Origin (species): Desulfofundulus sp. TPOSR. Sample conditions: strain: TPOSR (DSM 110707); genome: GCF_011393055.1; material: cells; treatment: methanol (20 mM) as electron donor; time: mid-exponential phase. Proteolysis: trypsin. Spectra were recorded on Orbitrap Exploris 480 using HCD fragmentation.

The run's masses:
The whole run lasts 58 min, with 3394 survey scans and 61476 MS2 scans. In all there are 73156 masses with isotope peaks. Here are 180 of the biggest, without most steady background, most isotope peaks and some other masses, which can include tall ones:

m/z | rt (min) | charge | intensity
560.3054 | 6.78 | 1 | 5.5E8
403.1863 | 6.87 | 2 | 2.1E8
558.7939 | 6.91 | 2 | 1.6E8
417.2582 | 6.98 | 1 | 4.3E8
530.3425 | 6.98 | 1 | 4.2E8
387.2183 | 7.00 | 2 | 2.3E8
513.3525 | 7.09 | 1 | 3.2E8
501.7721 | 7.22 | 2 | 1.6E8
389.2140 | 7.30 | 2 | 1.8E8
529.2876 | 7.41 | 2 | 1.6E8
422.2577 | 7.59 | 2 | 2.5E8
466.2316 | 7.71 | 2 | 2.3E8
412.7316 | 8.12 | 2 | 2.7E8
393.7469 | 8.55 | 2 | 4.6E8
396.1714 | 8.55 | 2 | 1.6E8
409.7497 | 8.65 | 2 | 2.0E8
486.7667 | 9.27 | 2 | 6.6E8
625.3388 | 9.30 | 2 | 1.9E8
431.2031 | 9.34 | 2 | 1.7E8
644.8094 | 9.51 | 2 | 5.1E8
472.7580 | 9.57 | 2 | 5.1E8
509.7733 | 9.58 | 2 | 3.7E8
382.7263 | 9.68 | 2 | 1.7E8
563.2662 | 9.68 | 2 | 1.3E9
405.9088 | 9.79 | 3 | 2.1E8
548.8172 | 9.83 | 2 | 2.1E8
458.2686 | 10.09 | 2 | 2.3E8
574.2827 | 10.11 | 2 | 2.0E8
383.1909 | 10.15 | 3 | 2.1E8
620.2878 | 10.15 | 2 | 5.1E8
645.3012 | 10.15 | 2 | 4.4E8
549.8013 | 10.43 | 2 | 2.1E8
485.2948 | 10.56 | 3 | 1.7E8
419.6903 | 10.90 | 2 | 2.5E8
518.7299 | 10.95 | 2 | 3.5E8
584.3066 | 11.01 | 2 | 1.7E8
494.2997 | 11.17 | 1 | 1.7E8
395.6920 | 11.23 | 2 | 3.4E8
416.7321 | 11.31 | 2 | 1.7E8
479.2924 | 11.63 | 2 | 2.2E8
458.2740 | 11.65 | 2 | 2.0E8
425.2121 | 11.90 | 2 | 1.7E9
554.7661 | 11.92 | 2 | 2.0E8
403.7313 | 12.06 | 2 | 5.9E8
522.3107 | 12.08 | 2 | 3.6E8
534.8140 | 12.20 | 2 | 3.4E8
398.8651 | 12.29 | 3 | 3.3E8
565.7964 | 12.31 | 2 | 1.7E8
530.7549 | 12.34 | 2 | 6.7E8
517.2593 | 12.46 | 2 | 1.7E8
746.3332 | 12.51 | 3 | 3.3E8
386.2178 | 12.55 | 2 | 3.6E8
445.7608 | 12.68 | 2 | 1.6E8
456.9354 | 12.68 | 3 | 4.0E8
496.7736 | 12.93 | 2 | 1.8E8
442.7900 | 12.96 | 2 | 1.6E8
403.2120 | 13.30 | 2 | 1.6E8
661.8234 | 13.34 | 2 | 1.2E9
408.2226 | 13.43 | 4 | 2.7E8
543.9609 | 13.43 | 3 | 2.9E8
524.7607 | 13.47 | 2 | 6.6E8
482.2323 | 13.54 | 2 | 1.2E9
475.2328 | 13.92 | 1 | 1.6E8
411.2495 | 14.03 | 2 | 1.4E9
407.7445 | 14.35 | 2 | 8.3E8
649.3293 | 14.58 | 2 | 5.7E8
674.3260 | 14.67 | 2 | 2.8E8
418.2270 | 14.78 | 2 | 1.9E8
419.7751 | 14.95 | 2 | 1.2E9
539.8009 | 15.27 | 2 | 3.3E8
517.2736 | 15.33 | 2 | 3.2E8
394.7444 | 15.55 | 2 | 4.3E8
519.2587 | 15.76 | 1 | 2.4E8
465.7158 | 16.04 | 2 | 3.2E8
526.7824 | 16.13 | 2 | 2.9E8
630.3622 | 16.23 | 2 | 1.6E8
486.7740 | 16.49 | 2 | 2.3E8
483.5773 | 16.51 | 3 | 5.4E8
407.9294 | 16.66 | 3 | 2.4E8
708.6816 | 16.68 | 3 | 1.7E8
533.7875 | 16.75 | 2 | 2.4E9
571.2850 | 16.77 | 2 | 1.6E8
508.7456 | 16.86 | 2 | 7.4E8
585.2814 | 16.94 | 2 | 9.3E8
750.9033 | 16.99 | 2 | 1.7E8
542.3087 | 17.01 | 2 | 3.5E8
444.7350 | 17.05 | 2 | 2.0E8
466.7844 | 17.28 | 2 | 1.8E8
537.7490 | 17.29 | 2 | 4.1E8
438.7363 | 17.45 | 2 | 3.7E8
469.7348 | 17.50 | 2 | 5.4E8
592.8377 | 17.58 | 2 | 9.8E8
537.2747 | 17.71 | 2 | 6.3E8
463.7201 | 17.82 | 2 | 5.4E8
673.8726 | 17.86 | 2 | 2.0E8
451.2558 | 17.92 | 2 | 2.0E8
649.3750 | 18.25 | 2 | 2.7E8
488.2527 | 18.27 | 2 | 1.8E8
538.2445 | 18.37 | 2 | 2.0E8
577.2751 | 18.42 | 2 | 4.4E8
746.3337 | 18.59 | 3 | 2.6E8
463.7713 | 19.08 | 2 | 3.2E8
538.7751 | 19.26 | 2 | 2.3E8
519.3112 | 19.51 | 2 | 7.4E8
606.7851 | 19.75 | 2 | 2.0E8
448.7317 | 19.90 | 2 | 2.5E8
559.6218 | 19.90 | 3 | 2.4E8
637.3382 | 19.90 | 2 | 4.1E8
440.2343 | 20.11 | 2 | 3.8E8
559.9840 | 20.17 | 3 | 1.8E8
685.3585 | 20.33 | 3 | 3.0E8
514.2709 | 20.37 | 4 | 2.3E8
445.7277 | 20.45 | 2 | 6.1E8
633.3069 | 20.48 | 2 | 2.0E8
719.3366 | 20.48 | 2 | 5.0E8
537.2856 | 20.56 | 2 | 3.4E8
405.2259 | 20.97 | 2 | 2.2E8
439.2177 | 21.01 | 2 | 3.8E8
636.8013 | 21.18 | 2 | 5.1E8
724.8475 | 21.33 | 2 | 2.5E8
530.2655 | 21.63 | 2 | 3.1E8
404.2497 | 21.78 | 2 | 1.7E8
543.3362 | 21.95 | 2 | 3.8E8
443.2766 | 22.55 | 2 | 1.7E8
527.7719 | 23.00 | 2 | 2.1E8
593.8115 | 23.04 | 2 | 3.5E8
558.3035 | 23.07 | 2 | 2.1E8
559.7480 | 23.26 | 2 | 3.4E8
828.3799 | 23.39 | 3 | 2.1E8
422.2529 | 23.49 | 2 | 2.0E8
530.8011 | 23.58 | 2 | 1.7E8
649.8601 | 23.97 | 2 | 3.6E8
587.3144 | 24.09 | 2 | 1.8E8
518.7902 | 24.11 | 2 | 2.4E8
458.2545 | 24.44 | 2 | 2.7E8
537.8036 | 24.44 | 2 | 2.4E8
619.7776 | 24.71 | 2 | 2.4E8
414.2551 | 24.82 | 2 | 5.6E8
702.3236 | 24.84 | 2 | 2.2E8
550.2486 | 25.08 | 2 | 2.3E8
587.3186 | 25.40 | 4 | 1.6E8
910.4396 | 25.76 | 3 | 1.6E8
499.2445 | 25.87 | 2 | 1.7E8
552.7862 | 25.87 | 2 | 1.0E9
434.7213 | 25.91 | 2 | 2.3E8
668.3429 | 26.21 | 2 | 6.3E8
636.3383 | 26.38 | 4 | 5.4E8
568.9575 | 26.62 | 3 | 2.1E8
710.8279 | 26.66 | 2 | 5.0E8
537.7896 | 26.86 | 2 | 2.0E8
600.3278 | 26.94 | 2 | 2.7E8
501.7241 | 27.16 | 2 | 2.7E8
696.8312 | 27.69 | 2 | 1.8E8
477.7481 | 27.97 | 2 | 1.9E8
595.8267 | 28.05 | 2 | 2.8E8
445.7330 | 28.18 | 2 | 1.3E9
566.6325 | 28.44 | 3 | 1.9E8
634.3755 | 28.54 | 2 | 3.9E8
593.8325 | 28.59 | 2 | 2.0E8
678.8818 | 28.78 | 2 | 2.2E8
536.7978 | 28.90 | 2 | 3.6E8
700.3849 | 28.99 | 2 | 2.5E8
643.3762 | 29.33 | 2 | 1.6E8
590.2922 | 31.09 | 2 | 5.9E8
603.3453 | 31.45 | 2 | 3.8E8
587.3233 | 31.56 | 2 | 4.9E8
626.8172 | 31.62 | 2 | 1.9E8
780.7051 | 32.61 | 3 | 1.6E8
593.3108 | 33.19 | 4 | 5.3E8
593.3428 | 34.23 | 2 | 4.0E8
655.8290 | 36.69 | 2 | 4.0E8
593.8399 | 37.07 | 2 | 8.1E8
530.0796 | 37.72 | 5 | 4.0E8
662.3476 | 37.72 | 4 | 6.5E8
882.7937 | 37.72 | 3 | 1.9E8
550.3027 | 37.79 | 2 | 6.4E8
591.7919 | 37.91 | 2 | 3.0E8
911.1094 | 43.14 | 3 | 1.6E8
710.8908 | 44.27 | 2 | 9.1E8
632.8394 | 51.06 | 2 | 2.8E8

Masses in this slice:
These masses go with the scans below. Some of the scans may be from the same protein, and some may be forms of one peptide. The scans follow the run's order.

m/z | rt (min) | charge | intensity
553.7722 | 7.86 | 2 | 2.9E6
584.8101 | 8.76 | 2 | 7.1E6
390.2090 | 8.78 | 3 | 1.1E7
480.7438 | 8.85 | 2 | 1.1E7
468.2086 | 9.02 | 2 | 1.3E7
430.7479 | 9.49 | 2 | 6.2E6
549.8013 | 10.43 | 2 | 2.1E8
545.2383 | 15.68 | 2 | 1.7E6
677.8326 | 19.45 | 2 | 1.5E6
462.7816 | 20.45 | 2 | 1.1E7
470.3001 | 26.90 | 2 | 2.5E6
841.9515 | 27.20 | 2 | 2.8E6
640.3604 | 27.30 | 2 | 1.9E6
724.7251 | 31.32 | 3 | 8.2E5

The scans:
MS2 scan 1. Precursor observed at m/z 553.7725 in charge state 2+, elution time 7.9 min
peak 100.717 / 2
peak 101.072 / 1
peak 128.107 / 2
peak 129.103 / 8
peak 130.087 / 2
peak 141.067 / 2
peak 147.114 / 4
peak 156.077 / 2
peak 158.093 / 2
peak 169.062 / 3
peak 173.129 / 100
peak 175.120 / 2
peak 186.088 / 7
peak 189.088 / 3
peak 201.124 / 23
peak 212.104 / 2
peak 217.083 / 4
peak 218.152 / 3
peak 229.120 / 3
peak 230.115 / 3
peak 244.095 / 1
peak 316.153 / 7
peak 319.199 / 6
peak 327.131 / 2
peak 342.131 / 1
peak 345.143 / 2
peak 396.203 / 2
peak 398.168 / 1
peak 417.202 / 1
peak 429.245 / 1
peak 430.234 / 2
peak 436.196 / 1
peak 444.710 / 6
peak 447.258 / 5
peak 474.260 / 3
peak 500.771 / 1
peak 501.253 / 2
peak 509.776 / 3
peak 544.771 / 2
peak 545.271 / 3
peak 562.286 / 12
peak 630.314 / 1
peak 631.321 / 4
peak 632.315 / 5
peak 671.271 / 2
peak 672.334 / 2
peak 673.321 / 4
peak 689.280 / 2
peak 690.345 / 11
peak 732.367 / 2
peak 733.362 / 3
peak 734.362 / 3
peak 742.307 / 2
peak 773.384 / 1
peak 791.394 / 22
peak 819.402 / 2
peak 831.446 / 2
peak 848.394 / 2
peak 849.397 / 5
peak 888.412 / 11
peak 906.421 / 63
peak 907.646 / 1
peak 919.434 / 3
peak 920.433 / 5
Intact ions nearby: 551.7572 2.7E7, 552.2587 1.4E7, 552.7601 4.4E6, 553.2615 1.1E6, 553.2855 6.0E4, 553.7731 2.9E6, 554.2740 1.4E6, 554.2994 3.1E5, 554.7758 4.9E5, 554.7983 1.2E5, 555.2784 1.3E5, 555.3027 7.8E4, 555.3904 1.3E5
Peak identities: y1 (147.114), y2 (218.152), y3 (319.199), y4 (447.258), y5 (562.286), y6 (690.345), y7 (791.394), y7++ (396.203), y8 (906.421), b2 (201.124), b3 (316.153), b4 (417.202), y1-H2O (129.103), y1-NH3 (130.087), y4-H2O (429.245), y4-NH3 (430.234), y6-H2O (672.334), y6-NH3 (673.321), y7-H2O (773.384), y8-H2O (888.412), y8-H2O++ (444.710), y9-H2O++ (501.253), a2 (173.129), p-H2O++ (544.771), int. DT-CO (189.088), int. TQ-H2O (212.104), int. DT (217.083), int. LD (229.120), int. TQ (230.115), int. QD (244.095), int. DTQ-H2O (327.131), int. DTQ (345.143), imm(Q) (101.072)
Peptide call: SLDTQDQTAK
ID confidence: almost certain
Protein: DUF1657 domain-containing protein (SAMN02745219_02515, A0A1M6J5K1, Desulfofundulus thermosubterraneus)

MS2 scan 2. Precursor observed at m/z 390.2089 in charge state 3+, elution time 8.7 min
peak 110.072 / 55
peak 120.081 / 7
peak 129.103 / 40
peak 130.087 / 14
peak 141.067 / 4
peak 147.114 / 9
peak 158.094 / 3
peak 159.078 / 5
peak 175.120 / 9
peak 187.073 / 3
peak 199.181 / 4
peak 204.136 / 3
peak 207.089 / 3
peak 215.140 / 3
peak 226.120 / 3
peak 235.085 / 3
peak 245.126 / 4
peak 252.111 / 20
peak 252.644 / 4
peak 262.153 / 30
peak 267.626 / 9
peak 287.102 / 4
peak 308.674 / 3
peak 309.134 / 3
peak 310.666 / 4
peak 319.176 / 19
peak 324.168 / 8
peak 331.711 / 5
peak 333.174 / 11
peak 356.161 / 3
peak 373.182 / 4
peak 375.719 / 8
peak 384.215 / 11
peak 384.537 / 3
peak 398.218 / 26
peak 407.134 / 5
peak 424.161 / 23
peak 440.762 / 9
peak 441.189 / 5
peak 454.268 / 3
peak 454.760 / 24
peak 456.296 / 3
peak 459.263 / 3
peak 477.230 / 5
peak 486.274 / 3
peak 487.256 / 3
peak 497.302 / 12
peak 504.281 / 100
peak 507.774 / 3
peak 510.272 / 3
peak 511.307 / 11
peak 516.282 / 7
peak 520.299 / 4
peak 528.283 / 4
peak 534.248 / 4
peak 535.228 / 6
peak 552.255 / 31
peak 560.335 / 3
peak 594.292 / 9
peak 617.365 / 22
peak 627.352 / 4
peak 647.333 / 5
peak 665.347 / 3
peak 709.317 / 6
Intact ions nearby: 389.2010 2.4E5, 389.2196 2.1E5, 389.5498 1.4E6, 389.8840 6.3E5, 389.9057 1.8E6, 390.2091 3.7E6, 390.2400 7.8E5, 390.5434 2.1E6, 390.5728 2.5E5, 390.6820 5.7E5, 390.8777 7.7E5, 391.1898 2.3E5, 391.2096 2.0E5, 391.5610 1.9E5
Peak identities: y1 (175.120), y2 (262.153), y4 (504.281), y4++ (252.644), y5 (617.365), y8++ (459.263), y9++ (516.282), b2 (252.111), b3 (309.134), b4 (424.161), b5 (552.255), b6 (665.347), b6++ (333.174), y1-NH3 (158.094), y2-NH3 (245.126), y3-H2O (373.182), y4-H2O (486.274), y4-NH3 (487.256), y9-NH3++ (507.774), b2-NH3 (235.085), b4-NH3 (407.134), b5-H2O (534.248), b5-NH3 (535.228), b5-H2O++ (267.626), b6-H2O (647.333), b6-H2O++ (324.168), p-NH3+++ (384.537), int. NGD (287.102), imm(H) (110.072)
Peptide call: HNGDKILESR
ID confidence: almost certain
Protein: Tetrahydromethanopterin S-methyltransferase subunit H (GFC01_17395, A0A6N7IV54, Desulfofundulus thermobenzoicus)

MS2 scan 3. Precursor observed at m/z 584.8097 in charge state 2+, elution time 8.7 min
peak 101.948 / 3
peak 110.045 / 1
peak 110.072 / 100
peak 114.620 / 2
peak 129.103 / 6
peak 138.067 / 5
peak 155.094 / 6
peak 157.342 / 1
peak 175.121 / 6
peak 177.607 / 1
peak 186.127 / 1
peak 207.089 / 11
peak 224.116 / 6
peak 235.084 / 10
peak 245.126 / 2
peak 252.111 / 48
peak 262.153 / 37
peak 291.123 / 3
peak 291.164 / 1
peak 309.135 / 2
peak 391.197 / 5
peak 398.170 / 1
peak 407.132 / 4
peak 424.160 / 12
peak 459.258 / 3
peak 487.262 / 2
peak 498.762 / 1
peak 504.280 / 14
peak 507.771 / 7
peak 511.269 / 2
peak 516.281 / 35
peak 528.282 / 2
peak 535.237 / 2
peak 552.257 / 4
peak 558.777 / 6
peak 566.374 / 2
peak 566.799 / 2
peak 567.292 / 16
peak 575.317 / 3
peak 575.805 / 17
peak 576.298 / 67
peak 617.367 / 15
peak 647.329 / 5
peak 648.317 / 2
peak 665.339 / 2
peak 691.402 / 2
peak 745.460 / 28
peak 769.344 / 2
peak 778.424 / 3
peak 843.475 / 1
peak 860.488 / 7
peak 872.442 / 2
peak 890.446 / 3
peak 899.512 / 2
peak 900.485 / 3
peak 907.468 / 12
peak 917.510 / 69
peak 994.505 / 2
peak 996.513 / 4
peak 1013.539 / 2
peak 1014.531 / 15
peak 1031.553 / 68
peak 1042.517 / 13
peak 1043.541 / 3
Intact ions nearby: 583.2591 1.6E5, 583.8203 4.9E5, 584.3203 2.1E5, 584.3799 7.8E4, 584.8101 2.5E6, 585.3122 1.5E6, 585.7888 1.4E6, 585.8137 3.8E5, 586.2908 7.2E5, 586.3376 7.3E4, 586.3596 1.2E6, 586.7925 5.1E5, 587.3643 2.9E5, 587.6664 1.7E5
Same neutral mass as scan 2, at another charge and at about the same time. Recurring here: that scan's b5, b6, y1, y2, y4, y5, y8++ and y9++.
Peak identities: y1 (175.121), y2 (262.153), y3 (391.197), y4 (504.280), y5 (617.367), y6 (745.460), y7 (860.488), y8 (917.510), y8++ (459.258), y9 (1031.553), y9++ (516.281), b2 (252.111), b3 (309.135), b4 (424.160), b5 (552.257), b6 (665.339), b7 (778.424), b8 (907.468), b9 (994.505), y2-NH3 (245.126), y8-NH3 (900.485), y9-H2O (1013.539), y9-NH3 (1014.531), y9-NH3++ (507.771), b2-NH3 (235.084), b3-H2O (291.123), b4-NH3 (407.132), b6-H2O (647.329), b6-NH3 (648.317), b8-NH3 (890.446), a2 (224.116), p-H2O++ (575.805), p-NH3++ (576.298), imm(H) (110.072)
Peptide call: HNGDKILESR
ID confidence: almost certain
Protein: Tetrahydromethanopterin S-methyltransferase subunit H (GFC01_17395, A0A6N7IV54, Desulfofundulus thermobenzoicus)

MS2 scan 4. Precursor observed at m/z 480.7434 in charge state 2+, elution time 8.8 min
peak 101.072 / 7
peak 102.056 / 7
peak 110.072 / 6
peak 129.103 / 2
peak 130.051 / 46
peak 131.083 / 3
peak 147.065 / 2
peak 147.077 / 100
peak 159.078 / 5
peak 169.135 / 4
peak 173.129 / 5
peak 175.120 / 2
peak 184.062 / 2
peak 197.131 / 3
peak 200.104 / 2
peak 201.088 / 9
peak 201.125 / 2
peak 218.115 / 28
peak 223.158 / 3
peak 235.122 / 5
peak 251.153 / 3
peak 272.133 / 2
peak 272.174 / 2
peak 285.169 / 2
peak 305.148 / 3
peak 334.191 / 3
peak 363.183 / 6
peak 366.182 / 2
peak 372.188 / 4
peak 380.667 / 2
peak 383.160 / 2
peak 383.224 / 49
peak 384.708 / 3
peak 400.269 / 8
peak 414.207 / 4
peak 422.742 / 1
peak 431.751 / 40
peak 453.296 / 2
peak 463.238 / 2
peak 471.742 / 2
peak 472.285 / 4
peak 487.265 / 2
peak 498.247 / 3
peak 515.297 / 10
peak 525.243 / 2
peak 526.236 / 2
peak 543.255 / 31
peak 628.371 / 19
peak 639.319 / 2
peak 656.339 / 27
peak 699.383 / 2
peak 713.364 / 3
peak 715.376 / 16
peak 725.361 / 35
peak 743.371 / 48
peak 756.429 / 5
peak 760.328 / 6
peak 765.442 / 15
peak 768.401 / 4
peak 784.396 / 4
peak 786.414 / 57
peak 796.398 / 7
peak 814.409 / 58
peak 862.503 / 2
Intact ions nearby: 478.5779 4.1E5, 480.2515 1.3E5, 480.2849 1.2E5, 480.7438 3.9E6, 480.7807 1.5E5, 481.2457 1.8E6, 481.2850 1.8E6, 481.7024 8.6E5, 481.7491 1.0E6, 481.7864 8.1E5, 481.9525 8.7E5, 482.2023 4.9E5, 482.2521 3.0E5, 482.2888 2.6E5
Peak identities: y1 (147.077), y2 (218.115), y3 (305.148), b2 (285.169), b3 (414.207), b4 (543.255), b4++ (272.133), b5 (656.339), b6 (743.371), b6++ (372.188), b7 (814.409), y1-NH3 (130.051), y2-H2O (200.104), y2-NH3 (201.088), b4-H2O (525.243), b5-NH3 (639.319), b6-H2O (725.361), b6-H2O++ (363.183), b7-H2O (796.398), a6 (715.376), a7 (786.414), p-H2O++ (471.742), int. SA-CO (131.083), int. SA (159.078), int. LS-CO (173.129), int. LS (201.125), imm(Q) (101.072), imm(E) (102.056)
Peptide call: RQEELSAQ
ID confidence: almost certain
Protein: Tetrahydromethanopterin S-methyltransferase subunit H (GFC01_17395, A0A6N7IV54, Desulfofundulus thermobenzoicus)

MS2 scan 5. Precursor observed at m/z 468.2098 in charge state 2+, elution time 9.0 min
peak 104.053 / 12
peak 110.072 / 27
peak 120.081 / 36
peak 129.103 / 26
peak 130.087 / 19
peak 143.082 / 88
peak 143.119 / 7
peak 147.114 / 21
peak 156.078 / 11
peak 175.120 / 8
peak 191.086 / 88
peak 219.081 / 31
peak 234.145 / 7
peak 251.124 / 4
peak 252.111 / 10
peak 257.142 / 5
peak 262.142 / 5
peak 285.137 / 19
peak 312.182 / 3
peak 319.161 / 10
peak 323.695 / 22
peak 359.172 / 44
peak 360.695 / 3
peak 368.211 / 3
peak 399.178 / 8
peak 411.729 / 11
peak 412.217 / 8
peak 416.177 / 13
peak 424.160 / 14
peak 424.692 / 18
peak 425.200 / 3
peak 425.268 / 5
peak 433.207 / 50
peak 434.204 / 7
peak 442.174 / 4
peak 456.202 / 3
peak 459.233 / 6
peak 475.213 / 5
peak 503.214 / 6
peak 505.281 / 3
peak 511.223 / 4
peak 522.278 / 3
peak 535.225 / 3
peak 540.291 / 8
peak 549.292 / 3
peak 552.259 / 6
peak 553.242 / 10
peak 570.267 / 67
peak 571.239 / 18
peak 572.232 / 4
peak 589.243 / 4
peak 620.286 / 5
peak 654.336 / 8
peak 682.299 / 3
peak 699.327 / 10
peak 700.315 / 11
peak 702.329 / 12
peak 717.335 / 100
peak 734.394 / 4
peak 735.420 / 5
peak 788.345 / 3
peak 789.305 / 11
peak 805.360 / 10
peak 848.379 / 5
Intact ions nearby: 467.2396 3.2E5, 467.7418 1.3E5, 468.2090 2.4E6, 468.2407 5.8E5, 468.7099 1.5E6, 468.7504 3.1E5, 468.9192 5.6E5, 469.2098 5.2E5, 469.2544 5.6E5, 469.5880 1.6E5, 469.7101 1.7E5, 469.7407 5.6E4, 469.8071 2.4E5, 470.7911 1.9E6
Peak identities: y1 (147.114), y2 (262.142), y3 (319.161), y4 (433.207), y5 (570.267), y6 (717.335), y6++ (359.172), y7 (848.379), y7++ (424.692), b2 (219.081), b4 (503.214), b4++ (252.111), b7 (789.305), y1-H2O (129.103), y1-NH3 (130.087), y4-NH3 (416.177), y5-H2O (552.259), y5-NH3 (553.242), y6-H2O (699.327), y6-NH3 (700.315), a2 (191.086), a4 (475.213), int. FH-CO (257.142), int. FH (285.137), int. FHN (399.178), int. HNGD (424.160), int. FHNG (456.202), imm(M) (104.053), imm(H) (110.072), imm(F) (120.081)
Peptide call: SMFHNGDK
ID confidence: almost certain
Protein: Tetrahydromethanopterin S-methyltransferase subunit H (GFC01_17395, A0A6N7IV54, Desulfofundulus thermobenzoicus)

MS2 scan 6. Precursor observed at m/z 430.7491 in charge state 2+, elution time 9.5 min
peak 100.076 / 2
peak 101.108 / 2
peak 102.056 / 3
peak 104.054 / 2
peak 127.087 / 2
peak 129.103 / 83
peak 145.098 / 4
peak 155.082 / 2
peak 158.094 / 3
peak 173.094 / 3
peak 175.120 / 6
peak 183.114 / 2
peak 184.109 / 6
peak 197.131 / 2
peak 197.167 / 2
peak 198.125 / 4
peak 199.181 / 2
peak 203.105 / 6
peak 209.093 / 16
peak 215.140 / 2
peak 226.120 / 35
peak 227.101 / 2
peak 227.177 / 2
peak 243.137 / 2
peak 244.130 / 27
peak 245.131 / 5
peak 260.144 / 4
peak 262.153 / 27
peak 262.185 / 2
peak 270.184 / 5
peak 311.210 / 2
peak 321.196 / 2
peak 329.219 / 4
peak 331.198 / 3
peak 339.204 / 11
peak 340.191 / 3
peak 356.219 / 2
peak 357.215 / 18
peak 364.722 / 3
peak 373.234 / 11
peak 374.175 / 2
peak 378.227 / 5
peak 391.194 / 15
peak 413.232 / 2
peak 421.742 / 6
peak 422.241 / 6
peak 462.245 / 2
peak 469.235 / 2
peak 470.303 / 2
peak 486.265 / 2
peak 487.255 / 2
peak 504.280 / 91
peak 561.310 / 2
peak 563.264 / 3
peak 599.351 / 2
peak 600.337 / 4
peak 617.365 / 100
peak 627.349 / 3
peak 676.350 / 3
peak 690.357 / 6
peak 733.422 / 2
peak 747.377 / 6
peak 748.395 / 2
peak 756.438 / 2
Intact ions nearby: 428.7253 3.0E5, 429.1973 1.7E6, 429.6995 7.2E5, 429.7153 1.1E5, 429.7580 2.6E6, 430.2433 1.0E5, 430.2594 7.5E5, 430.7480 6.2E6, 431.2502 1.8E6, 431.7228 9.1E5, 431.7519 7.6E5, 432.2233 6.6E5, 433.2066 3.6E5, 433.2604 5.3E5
Against scan 3, this peptide measures about 308.12 Da lighter. Shared peaks include scan 3's y1, y2, y3, y4 and y5. Moved by the same mass: scan 3's b5 to 244.130 (b2 here), b6 to 357.215 (b3 here), b7 to 470.303 (b4 here).
Peak identities: y1 (175.120), y2 (262.153), y3 (391.194), y4 (504.280), y5 (617.365), y6++ (373.234), b2 (244.130), b3 (357.215), b4 (470.303), y1-NH3 (158.094), y4-H2O (486.265), y4-NH3 (487.255), y5-NH3 (600.337), y6-NH3++ (364.722), b2-H2O (226.120), b3-H2O (339.204), b3-NH3 (340.191), a3 (329.219), p-H2O++ (421.742), int. IL-CO (199.181), int. LE-CO (215.140), int. IL (227.177), int. LE (243.137), int. ILE (356.219), imm(K) (101.108), imm(E) (102.056), p-H2O++ M+1 (422.241)
Peptide call: DKILESR
ID confidence: almost certain
Protein: Tetrahydromethanopterin S-methyltransferase subunit H (GFC01_17395, A0A6N7IV54, Desulfofundulus thermobenzoicus)

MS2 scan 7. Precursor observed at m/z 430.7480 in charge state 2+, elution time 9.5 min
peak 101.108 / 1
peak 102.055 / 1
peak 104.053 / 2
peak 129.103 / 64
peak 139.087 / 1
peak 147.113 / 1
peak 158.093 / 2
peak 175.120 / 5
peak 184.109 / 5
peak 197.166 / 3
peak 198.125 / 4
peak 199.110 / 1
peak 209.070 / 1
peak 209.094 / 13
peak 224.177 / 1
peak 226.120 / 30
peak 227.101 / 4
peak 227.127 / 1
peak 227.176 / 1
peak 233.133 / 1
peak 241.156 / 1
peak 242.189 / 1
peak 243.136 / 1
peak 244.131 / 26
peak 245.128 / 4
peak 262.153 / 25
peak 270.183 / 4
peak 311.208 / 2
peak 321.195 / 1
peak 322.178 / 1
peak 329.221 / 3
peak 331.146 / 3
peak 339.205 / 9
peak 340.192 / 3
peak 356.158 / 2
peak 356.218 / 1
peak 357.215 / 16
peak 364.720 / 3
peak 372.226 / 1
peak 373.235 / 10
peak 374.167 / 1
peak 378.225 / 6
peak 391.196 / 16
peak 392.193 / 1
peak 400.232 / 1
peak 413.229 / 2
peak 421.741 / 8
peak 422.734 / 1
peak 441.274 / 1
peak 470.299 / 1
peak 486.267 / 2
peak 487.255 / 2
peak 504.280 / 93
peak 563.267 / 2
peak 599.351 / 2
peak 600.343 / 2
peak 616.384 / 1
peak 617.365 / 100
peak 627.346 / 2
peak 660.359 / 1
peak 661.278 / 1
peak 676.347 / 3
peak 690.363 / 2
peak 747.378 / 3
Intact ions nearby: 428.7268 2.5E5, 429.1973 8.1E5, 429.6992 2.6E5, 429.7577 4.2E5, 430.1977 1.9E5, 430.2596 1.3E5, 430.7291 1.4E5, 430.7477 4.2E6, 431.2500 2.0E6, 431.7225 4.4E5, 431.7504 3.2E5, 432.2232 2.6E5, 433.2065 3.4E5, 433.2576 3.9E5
The same precursor as scan 6 and at about the same time. Shared peaks include scan 6's b3, b4, y1, y2, y3, y4, y5 and y6++.
Peak identities: y1 (175.120), y2 (262.153), y3 (391.196), y4 (504.280), y5 (617.365), y6++ (373.235), b2 (244.131), b3 (357.215), b4 (470.299), y1-NH3 (158.093), y2-NH3 (245.128), y3-NH3 (374.167), y4-H2O (486.267), y4-NH3 (487.255), y5-NH3 (600.343), y6-NH3++ (364.720), b2-H2O (226.120), b2-NH3 (227.101), b3-H2O (339.205), b3-NH3 (340.192), a3 (329.221), p-H2O++ (421.741), int. IL (227.176), int. KI (242.189), int. LE (243.136), int. ILE (356.218), imm(K) (101.108), imm(E) (102.055)
Peptide call: DKILESR
ID confidence: almost certain
Protein: Tetrahydromethanopterin S-methyltransferase subunit H (GFC01_17395, A0A6N7IV54, Desulfofundulus thermobenzoicus)

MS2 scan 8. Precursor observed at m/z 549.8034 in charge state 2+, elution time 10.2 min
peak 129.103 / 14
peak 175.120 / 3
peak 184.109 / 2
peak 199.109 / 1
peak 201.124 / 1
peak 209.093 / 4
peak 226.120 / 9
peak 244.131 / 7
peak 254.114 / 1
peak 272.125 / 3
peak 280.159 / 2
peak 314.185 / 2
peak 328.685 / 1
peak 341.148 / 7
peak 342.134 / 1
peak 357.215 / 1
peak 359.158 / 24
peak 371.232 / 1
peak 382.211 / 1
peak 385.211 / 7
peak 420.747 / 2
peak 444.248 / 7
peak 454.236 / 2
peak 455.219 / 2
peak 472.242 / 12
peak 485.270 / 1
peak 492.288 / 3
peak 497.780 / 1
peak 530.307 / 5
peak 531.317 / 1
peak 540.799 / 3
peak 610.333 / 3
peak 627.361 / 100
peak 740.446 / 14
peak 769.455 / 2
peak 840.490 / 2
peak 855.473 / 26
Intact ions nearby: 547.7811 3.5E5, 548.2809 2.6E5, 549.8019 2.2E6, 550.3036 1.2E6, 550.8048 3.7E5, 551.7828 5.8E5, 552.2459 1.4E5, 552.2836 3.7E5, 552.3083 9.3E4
Peak identities: y1 (175.120), y5 (530.307), y6 (627.361), y6++ (314.185), y7 (740.446), y8 (855.473), y9++ (492.288), b2 (244.131), b3 (359.158), b4 (472.242), y6-NH3 (610.333), b2-H2O (226.120), b3-H2O (341.148), b3-NH3 (342.134), b4-H2O (454.236), b4-NH3 (455.219), a4 (444.248), p-H2O++ (540.799), int. KDI (357.215), int. PGQV (382.211)
Peptide call: DKDIPGQVAR
ID confidence: almost certain
Protein: Tetrahydromethanopterin S-methyltransferase subunit H (GFC01_17395, A0A6N7IV54, Desulfofundulus thermobenzoicus)

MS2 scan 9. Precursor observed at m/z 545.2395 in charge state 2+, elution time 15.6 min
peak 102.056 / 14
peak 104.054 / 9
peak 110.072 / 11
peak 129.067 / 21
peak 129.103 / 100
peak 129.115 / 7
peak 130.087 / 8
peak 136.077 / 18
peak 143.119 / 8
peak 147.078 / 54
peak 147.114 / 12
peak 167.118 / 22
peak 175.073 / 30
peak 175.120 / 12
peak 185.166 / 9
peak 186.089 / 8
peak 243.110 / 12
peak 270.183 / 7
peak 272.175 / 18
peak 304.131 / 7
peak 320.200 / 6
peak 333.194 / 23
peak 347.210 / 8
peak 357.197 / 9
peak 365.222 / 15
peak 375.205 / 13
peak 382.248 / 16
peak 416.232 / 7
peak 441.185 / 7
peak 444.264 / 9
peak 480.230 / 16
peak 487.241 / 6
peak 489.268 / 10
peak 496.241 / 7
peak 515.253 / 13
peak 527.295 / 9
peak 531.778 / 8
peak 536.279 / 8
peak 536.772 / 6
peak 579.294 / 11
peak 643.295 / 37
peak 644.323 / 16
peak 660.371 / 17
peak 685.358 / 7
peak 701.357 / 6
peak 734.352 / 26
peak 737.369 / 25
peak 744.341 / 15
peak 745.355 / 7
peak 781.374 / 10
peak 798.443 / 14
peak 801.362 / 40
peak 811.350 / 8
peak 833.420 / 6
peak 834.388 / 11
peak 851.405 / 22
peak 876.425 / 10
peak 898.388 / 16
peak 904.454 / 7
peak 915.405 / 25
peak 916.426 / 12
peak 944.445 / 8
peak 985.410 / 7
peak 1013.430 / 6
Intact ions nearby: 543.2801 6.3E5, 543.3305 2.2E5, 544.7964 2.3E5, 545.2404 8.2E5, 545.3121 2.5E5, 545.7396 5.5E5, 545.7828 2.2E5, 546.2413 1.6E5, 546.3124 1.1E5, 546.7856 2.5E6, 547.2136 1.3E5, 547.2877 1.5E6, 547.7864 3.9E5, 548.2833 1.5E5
Peak identities: y1 (147.114), y2 (333.194), y3 (480.230), y4 (643.295), y5 (744.341), y6 (801.362), y7 (915.405), b2 (175.073), y1-H2O (129.103), y1-NH3 (130.087), y3-CH4SO (416.232), y4-CH4SO (579.294), y6-CH4SO (737.369), y7-CH4SO (851.405), y7-NH3 (898.388), y8-NH3 (985.410), a2 (147.078), imm(M) (104.054), imm(Y) (136.077)
Peptide call: SSNGTYM(ox)WK
ID confidence: almost certain
Protein: Tetrahydromethanopterin S-methyltransferase subunit H (GFC01_17395, A0A6N7IV54, Desulfofundulus thermobenzoicus)

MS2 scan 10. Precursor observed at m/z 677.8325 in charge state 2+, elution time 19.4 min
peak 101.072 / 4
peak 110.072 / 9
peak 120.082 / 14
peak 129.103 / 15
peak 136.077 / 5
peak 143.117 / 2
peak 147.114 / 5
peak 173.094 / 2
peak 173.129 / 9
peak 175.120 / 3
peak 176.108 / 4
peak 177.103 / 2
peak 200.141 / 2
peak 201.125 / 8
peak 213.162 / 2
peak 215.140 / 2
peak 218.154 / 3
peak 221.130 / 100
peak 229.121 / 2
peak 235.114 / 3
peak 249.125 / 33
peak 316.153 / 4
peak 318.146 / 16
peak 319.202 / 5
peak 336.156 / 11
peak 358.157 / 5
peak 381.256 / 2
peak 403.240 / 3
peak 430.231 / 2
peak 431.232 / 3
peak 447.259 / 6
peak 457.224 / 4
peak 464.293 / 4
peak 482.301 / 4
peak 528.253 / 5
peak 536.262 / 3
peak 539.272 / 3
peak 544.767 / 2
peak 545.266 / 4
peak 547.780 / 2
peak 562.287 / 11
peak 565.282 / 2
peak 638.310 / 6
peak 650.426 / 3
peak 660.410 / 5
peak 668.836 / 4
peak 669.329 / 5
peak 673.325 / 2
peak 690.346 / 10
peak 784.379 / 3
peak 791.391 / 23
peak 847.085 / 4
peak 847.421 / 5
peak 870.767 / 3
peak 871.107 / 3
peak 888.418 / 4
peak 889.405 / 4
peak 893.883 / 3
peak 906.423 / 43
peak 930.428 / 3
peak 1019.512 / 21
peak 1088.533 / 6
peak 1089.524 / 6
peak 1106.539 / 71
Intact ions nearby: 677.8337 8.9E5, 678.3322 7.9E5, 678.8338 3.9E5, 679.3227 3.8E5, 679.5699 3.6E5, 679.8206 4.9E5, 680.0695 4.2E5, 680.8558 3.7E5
Compared with scan 1, the neutral mass is about 248.12 Da heavier. The peaks in common include scan 1's y1, y2, y3, y4, y5, y6, y7 and y8.
Peak identities: y1 (147.114), y2 (218.154), y3 (319.202), y4 (447.259), y5 (562.287), y6 (690.346), y7 (791.391), y8 (906.423), y9 (1019.512), y10 (1106.539), b2 (249.125), b3 (336.156), y1-H2O (129.103), y2-H2O (200.141), y2-NH3 (201.125), y4-NH3 (430.231), y5-NH3 (545.266), y6-NH3 (673.325), y8-H2O (888.418), y8-NH3 (889.405), y10-H2O (1088.533), y10-NH3 (1089.524), y10-H2O++ (544.767), b3-H2O (318.146), b4-H2O (431.232), a2 (221.130), p-H2O++ (668.836), p-NH3++ (669.329), int. TA (173.094), int. LD (229.121), int. SLD (316.153), imm(Q) (101.072), imm(F) (120.082)
Peptide call: TFSLDTQDQTAK
ID confidence: almost certain
Protein: DUF1657 domain-containing protein (SAMN02745219_02515, A0A1M6J5K1, Desulfofundulus thermosubterraneus)

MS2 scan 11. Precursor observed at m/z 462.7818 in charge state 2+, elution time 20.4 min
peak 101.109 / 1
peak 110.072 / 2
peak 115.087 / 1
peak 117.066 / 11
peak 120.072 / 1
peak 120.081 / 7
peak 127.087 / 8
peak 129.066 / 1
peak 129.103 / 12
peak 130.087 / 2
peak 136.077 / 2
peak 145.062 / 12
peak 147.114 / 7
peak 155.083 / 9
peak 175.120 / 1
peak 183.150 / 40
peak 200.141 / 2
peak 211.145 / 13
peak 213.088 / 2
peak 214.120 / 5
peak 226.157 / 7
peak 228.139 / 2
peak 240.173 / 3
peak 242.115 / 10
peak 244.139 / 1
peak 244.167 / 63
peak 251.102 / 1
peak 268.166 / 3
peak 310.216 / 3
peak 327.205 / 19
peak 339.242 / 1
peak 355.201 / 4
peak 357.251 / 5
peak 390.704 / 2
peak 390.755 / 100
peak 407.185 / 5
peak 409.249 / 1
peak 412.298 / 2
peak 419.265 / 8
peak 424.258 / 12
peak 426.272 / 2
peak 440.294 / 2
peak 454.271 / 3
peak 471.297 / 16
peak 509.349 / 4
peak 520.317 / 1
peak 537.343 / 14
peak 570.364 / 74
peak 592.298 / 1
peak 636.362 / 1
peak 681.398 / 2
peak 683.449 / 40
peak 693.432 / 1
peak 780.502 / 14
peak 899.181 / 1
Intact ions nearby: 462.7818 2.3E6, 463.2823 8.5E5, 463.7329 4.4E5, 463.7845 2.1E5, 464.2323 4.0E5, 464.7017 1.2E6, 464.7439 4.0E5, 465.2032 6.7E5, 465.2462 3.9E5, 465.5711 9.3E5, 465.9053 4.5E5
Peak identities: y1 (147.114), y2 (244.167), y3 (357.251), y4 (471.297), y5 (570.364), y6 (683.449), y7 (780.502), y7++ (390.755), y8++ (419.265), b2 (145.062), b3 (242.115), b4 (355.201), b5 (454.271), b7 (681.398), y1-H2O (129.103), y1-NH3 (130.087), y2-H2O (226.157), y3-H2O (339.242), a2 (117.066), a3 (214.120), a4 (327.205), a5 (426.272), int. GP-CO (127.087), int. GP (155.083), int. PI-CO (183.150), int. PI (211.145), int. GPI (268.166), int. PIV (310.216), int. PIVN (424.258), int. PIVNI (537.343), imm(K) (101.109)
Peptide call: SGPIVNIPK
ID confidence: almost certain
Protein: Tetrahydromethanopterin S-methyltransferase subunit H (GFC01_17395, A0A6N7IV54, Desulfofundulus thermobenzoicus)

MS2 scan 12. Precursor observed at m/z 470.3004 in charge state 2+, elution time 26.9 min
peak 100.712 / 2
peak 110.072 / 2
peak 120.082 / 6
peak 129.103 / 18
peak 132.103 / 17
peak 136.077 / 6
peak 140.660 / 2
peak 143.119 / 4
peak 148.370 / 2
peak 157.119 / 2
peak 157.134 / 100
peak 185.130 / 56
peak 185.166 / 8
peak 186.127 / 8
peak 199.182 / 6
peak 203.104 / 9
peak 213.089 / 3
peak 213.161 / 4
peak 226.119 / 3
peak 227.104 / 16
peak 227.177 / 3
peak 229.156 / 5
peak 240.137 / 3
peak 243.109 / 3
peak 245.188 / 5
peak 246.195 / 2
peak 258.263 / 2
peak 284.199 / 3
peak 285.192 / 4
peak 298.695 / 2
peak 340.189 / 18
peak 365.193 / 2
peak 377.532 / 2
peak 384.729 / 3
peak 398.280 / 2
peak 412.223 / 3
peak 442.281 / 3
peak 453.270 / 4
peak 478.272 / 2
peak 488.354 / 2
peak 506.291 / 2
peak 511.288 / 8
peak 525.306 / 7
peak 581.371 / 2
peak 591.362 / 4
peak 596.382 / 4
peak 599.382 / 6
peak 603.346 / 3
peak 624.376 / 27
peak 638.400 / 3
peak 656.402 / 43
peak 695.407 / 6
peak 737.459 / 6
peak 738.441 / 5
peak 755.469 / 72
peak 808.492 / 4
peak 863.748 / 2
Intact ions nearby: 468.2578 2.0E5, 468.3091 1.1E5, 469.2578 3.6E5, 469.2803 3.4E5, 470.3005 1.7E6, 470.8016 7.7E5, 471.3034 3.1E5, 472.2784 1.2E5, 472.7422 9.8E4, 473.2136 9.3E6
Peak identities: y1 (132.103), y2 (245.188), y5 (599.382), y6 (656.402), y7 (755.469), b2 (185.130), b3 (284.199), b7 (695.407), b8 (808.492), y2-H2O (227.177), y4-H2O (453.270), y5-H2O (581.371), y7-H2O (737.459), y7-NH3 (738.441), a2 (157.134), int. LV-CO (185.166), int. GK (186.127), int. LV (213.161), int. PE (227.104), int. VGK (285.192), int. PEL (340.189), int. LVGK (398.280), int. GKPE (412.223)
Peptide call: ALVGKPELL
ID confidence: almost certain
Protein: Zinc transport system ATP-binding protein (SAMN02745219_02044, A0A1M6HM02, Desulfofundulus thermosubterraneus)

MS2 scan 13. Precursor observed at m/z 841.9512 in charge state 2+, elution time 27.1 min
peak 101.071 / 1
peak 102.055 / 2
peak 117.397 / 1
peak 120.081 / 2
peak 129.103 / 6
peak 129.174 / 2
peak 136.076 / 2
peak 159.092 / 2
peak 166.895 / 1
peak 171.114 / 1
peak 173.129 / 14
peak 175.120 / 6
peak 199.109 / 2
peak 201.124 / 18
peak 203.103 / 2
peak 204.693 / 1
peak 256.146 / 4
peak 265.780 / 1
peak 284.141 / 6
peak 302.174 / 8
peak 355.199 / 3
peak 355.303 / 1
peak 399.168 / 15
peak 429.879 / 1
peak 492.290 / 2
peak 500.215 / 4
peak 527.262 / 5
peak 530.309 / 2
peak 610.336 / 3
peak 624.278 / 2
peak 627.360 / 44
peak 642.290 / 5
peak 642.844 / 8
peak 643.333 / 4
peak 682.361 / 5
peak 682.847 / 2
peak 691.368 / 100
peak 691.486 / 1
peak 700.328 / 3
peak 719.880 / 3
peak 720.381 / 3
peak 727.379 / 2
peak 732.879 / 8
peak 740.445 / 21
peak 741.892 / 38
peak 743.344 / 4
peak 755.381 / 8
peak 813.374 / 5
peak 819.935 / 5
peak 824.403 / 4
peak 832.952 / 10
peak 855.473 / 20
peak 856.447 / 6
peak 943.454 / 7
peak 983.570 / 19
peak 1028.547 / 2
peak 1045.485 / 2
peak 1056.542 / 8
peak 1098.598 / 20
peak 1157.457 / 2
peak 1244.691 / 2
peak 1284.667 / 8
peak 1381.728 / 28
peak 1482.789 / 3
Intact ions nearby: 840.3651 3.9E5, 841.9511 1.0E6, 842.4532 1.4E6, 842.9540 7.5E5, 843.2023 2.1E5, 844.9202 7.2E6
Against scan 8, the neutral mass is about 584.30 Da heavier. Shared peaks include that scan's y1, y5, y6, y7, y8 and y9++. Shifted by that mass: scan 8's b3 to 943.454 (b8 here), b4 to 1056.542 (b9 here).
Peak identities: y1 (175.120), y5 (530.309), y6 (627.360), y7 (740.445), y8 (855.473), y9 (983.570), y9++ (492.290), y10 (1098.598), y11 (1284.667), y11++ (642.844), y12 (1381.728), y12++ (691.368), y13 (1482.789), y13++ (741.892), b2 (201.124), b3 (302.174), b6 (700.328), b8 (943.454), b9 (1056.542), y6-NH3 (610.336), y12-H2O++ (682.361), y12-NH3++ (682.847), y13-H2O++ (732.879), a2 (173.129), a9 (1028.547), p-H2O++ (832.952), int. VA (171.114), int. TP (199.109), int. PW-CO (256.146), int. PW (284.141), int. PWD (399.168), int. TPWD (500.215), int. PWDK (527.262), int. PWDKD (642.290), int. PWDKDI (755.381), imm(Q) (101.071), imm(W) (159.092)
Peptide call: SITPWDKDIPGQVAR
ID confidence: almost certain
Protein: Tetrahydromethanopterin S-methyltransferase subunit H (GFC01_17395, A0A6N7IV54, Desulfofundulus thermobenzoicus)

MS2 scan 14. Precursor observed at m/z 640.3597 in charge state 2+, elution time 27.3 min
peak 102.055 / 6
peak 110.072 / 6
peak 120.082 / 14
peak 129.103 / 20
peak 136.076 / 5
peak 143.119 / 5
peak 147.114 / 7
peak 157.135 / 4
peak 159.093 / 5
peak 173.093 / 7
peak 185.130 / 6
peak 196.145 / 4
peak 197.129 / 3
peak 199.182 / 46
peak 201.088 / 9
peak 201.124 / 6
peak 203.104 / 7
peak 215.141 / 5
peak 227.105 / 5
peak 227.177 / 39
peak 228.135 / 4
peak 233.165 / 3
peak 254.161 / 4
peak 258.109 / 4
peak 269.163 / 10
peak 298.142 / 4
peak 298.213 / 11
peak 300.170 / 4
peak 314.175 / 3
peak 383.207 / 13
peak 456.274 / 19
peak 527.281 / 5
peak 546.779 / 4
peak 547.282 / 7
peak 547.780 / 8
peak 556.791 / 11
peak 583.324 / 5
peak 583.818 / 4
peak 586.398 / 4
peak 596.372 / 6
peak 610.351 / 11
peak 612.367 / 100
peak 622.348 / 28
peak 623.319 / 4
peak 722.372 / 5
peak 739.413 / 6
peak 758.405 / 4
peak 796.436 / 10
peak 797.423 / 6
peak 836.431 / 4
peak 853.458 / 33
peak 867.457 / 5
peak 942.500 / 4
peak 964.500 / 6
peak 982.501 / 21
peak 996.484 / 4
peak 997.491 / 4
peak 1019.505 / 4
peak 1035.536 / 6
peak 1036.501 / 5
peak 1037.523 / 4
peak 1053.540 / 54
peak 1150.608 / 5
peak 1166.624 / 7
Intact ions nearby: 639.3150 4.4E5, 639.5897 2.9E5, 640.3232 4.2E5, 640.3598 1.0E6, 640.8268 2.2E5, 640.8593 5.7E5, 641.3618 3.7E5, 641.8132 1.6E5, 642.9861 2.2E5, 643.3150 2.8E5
Peak identities: y2 (269.163), y3 (383.207), y5 (583.324), y7 (739.413), y8 (796.436), y9 (853.458), y10 (982.501), y11 (1053.540), y12 (1166.624), y12++ (583.818), b2 (227.177), b3 (298.213), y6-NH3 (623.319), y9-NH3 (836.431), y10-H2O (964.500), y11-H2O (1035.536), a2 (199.182), int. LA-CO (157.135), int. AE-CO (173.093), int. LA (185.130), int. AE (201.088), int. SI (201.124), int. IN (228.135), int. AEG (258.109), int. LAE (314.175), imm(E) (102.055), imm(H) (110.072)
Peptide call: ILAEGGVGSINHL
ID confidence: almost certain
Protein: 5'-methylthioadenosine phosphorylase (SAMN02745219_00938, A0A1M6DJF8, Desulfofundulus thermosubterraneus)

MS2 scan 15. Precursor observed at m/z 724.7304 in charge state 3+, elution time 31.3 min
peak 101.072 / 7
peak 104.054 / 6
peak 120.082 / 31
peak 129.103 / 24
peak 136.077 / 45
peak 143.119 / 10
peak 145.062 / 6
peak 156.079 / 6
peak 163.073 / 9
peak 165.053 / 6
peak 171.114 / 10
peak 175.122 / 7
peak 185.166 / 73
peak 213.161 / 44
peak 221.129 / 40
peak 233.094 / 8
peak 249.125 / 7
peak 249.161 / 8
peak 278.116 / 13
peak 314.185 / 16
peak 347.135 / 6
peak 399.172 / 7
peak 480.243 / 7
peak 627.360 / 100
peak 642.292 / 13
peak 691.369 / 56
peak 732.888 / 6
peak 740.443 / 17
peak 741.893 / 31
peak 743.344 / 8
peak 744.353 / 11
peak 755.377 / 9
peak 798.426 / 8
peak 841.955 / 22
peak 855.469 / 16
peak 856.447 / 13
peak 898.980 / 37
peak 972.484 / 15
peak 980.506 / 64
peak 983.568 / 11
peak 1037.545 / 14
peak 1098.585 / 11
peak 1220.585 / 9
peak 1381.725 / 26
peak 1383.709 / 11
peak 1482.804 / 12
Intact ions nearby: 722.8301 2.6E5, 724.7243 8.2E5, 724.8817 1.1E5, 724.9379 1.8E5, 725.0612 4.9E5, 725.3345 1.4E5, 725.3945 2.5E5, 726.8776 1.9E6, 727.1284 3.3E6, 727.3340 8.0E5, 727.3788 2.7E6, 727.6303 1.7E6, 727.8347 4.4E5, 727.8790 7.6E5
Relative to scan 13, this peptide measures about 489.28 Da heavier. Shared peaks include that scan's y7, y8, y9, y10, y12, y12++, y13 and y13++.
Peak identities: y1 (175.122), y6 (627.360), y6++ (314.185), y7 (740.443), y8 (855.469), y9 (983.568), y10 (1098.585), y12 (1381.725), y12++ (691.369), y13 (1482.804), y13++ (741.893), y14++ (798.426), y15++ (841.955), y16++ (898.980), y17++ (980.506), b2 (213.161), y13-H2O++ (732.888), a2 (185.166), int. VA-CO (143.119), int. VA (171.114), int. YN (278.116), int. PWDKD (642.292), int. PWDKDI (755.377), imm(Q) (101.072), imm(Y) (136.077)
Peptide call: VLYNSITPWDKDIPGQVAR
ID confidence: highly likely
Protein: Tetrahydromethanopterin S-methyltransferase subunit H (GFC01_17395, A0A6N7IV54, Desulfofundulus thermobenzoicus)

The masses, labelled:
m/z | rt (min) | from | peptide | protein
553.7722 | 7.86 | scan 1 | SLDTQDQTAK | DUF1657 domain-containing protein (A0A1M6J5K1)
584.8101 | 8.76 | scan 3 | HNGDKILESR | Tetrahydromethanopterin S-methyltransferase subunit H (A0A6N7IV54)
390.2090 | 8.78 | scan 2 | HNGDKILESR | Tetrahydromethanopterin S-methyltransferase subunit H (A0A6N7IV54)
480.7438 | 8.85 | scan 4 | RQEELSAQ | Tetrahydromethanopterin S-methyltransferase subunit H (A0A6N7IV54)
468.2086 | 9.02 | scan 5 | SMFHNGDK | Tetrahydromethanopterin S-methyltransferase subunit H (A0A6N7IV54)
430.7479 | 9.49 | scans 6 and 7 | DKILESR | Tetrahydromethanopterin S-methyltransferase subunit H (A0A6N7IV54)
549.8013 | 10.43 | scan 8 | DKDIPGQVAR | Tetrahydromethanopterin S-methyltransferase subunit H (A0A6N7IV54)
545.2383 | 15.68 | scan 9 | SSNGTYM(ox)WK | Tetrahydromethanopterin S-methyltransferase subunit H (A0A6N7IV54)
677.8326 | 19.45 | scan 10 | TFSLDTQDQTAK | DUF1657 domain-containing protein (A0A1M6J5K1)
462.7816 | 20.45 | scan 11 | SGPIVNIPK | Tetrahydromethanopterin S-methyltransferase subunit H (A0A6N7IV54)
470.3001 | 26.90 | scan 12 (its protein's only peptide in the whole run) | ALVGKPELL | Zinc transport system ATP-binding protein (A0A1M6HM02) (rests on one peptide)
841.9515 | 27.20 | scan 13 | SITPWDKDIPGQVAR | Tetrahydromethanopterin S-methyltransferase subunit H (A0A6N7IV54)
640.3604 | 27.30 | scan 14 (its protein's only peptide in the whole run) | ILAEGGVGSINHL | 5'-methylthioadenosine phosphorylase (A0A1M6DJF8) (rests on one peptide)
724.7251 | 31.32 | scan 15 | VLYNSITPWDKDIPGQVAR | Tetrahydromethanopterin S-methyltransferase subunit H (A0A6N7IV54)

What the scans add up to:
- Scans 1 and 10: 2 peptides of DUF1657 domain-containing protein (SAMN02745219_02515, A0A1M6J5K1, Desulfofundulus thermosubterraneus). These scans cover residues 23-34 of its 75 residues.
- Scans 2, 3, 4, 5, 6, 7, 8, 9, 11, 13 and 15: 9 peptides of Tetrahydromethanopterin S-methyltransferase subunit H (GFC01_17395, A0A6N7IV54, Desulfofundulus thermobenzoicus). These scans cover residues 32-44, 60-67, 125-143, 220-228 and 260-268 of its 311 residues.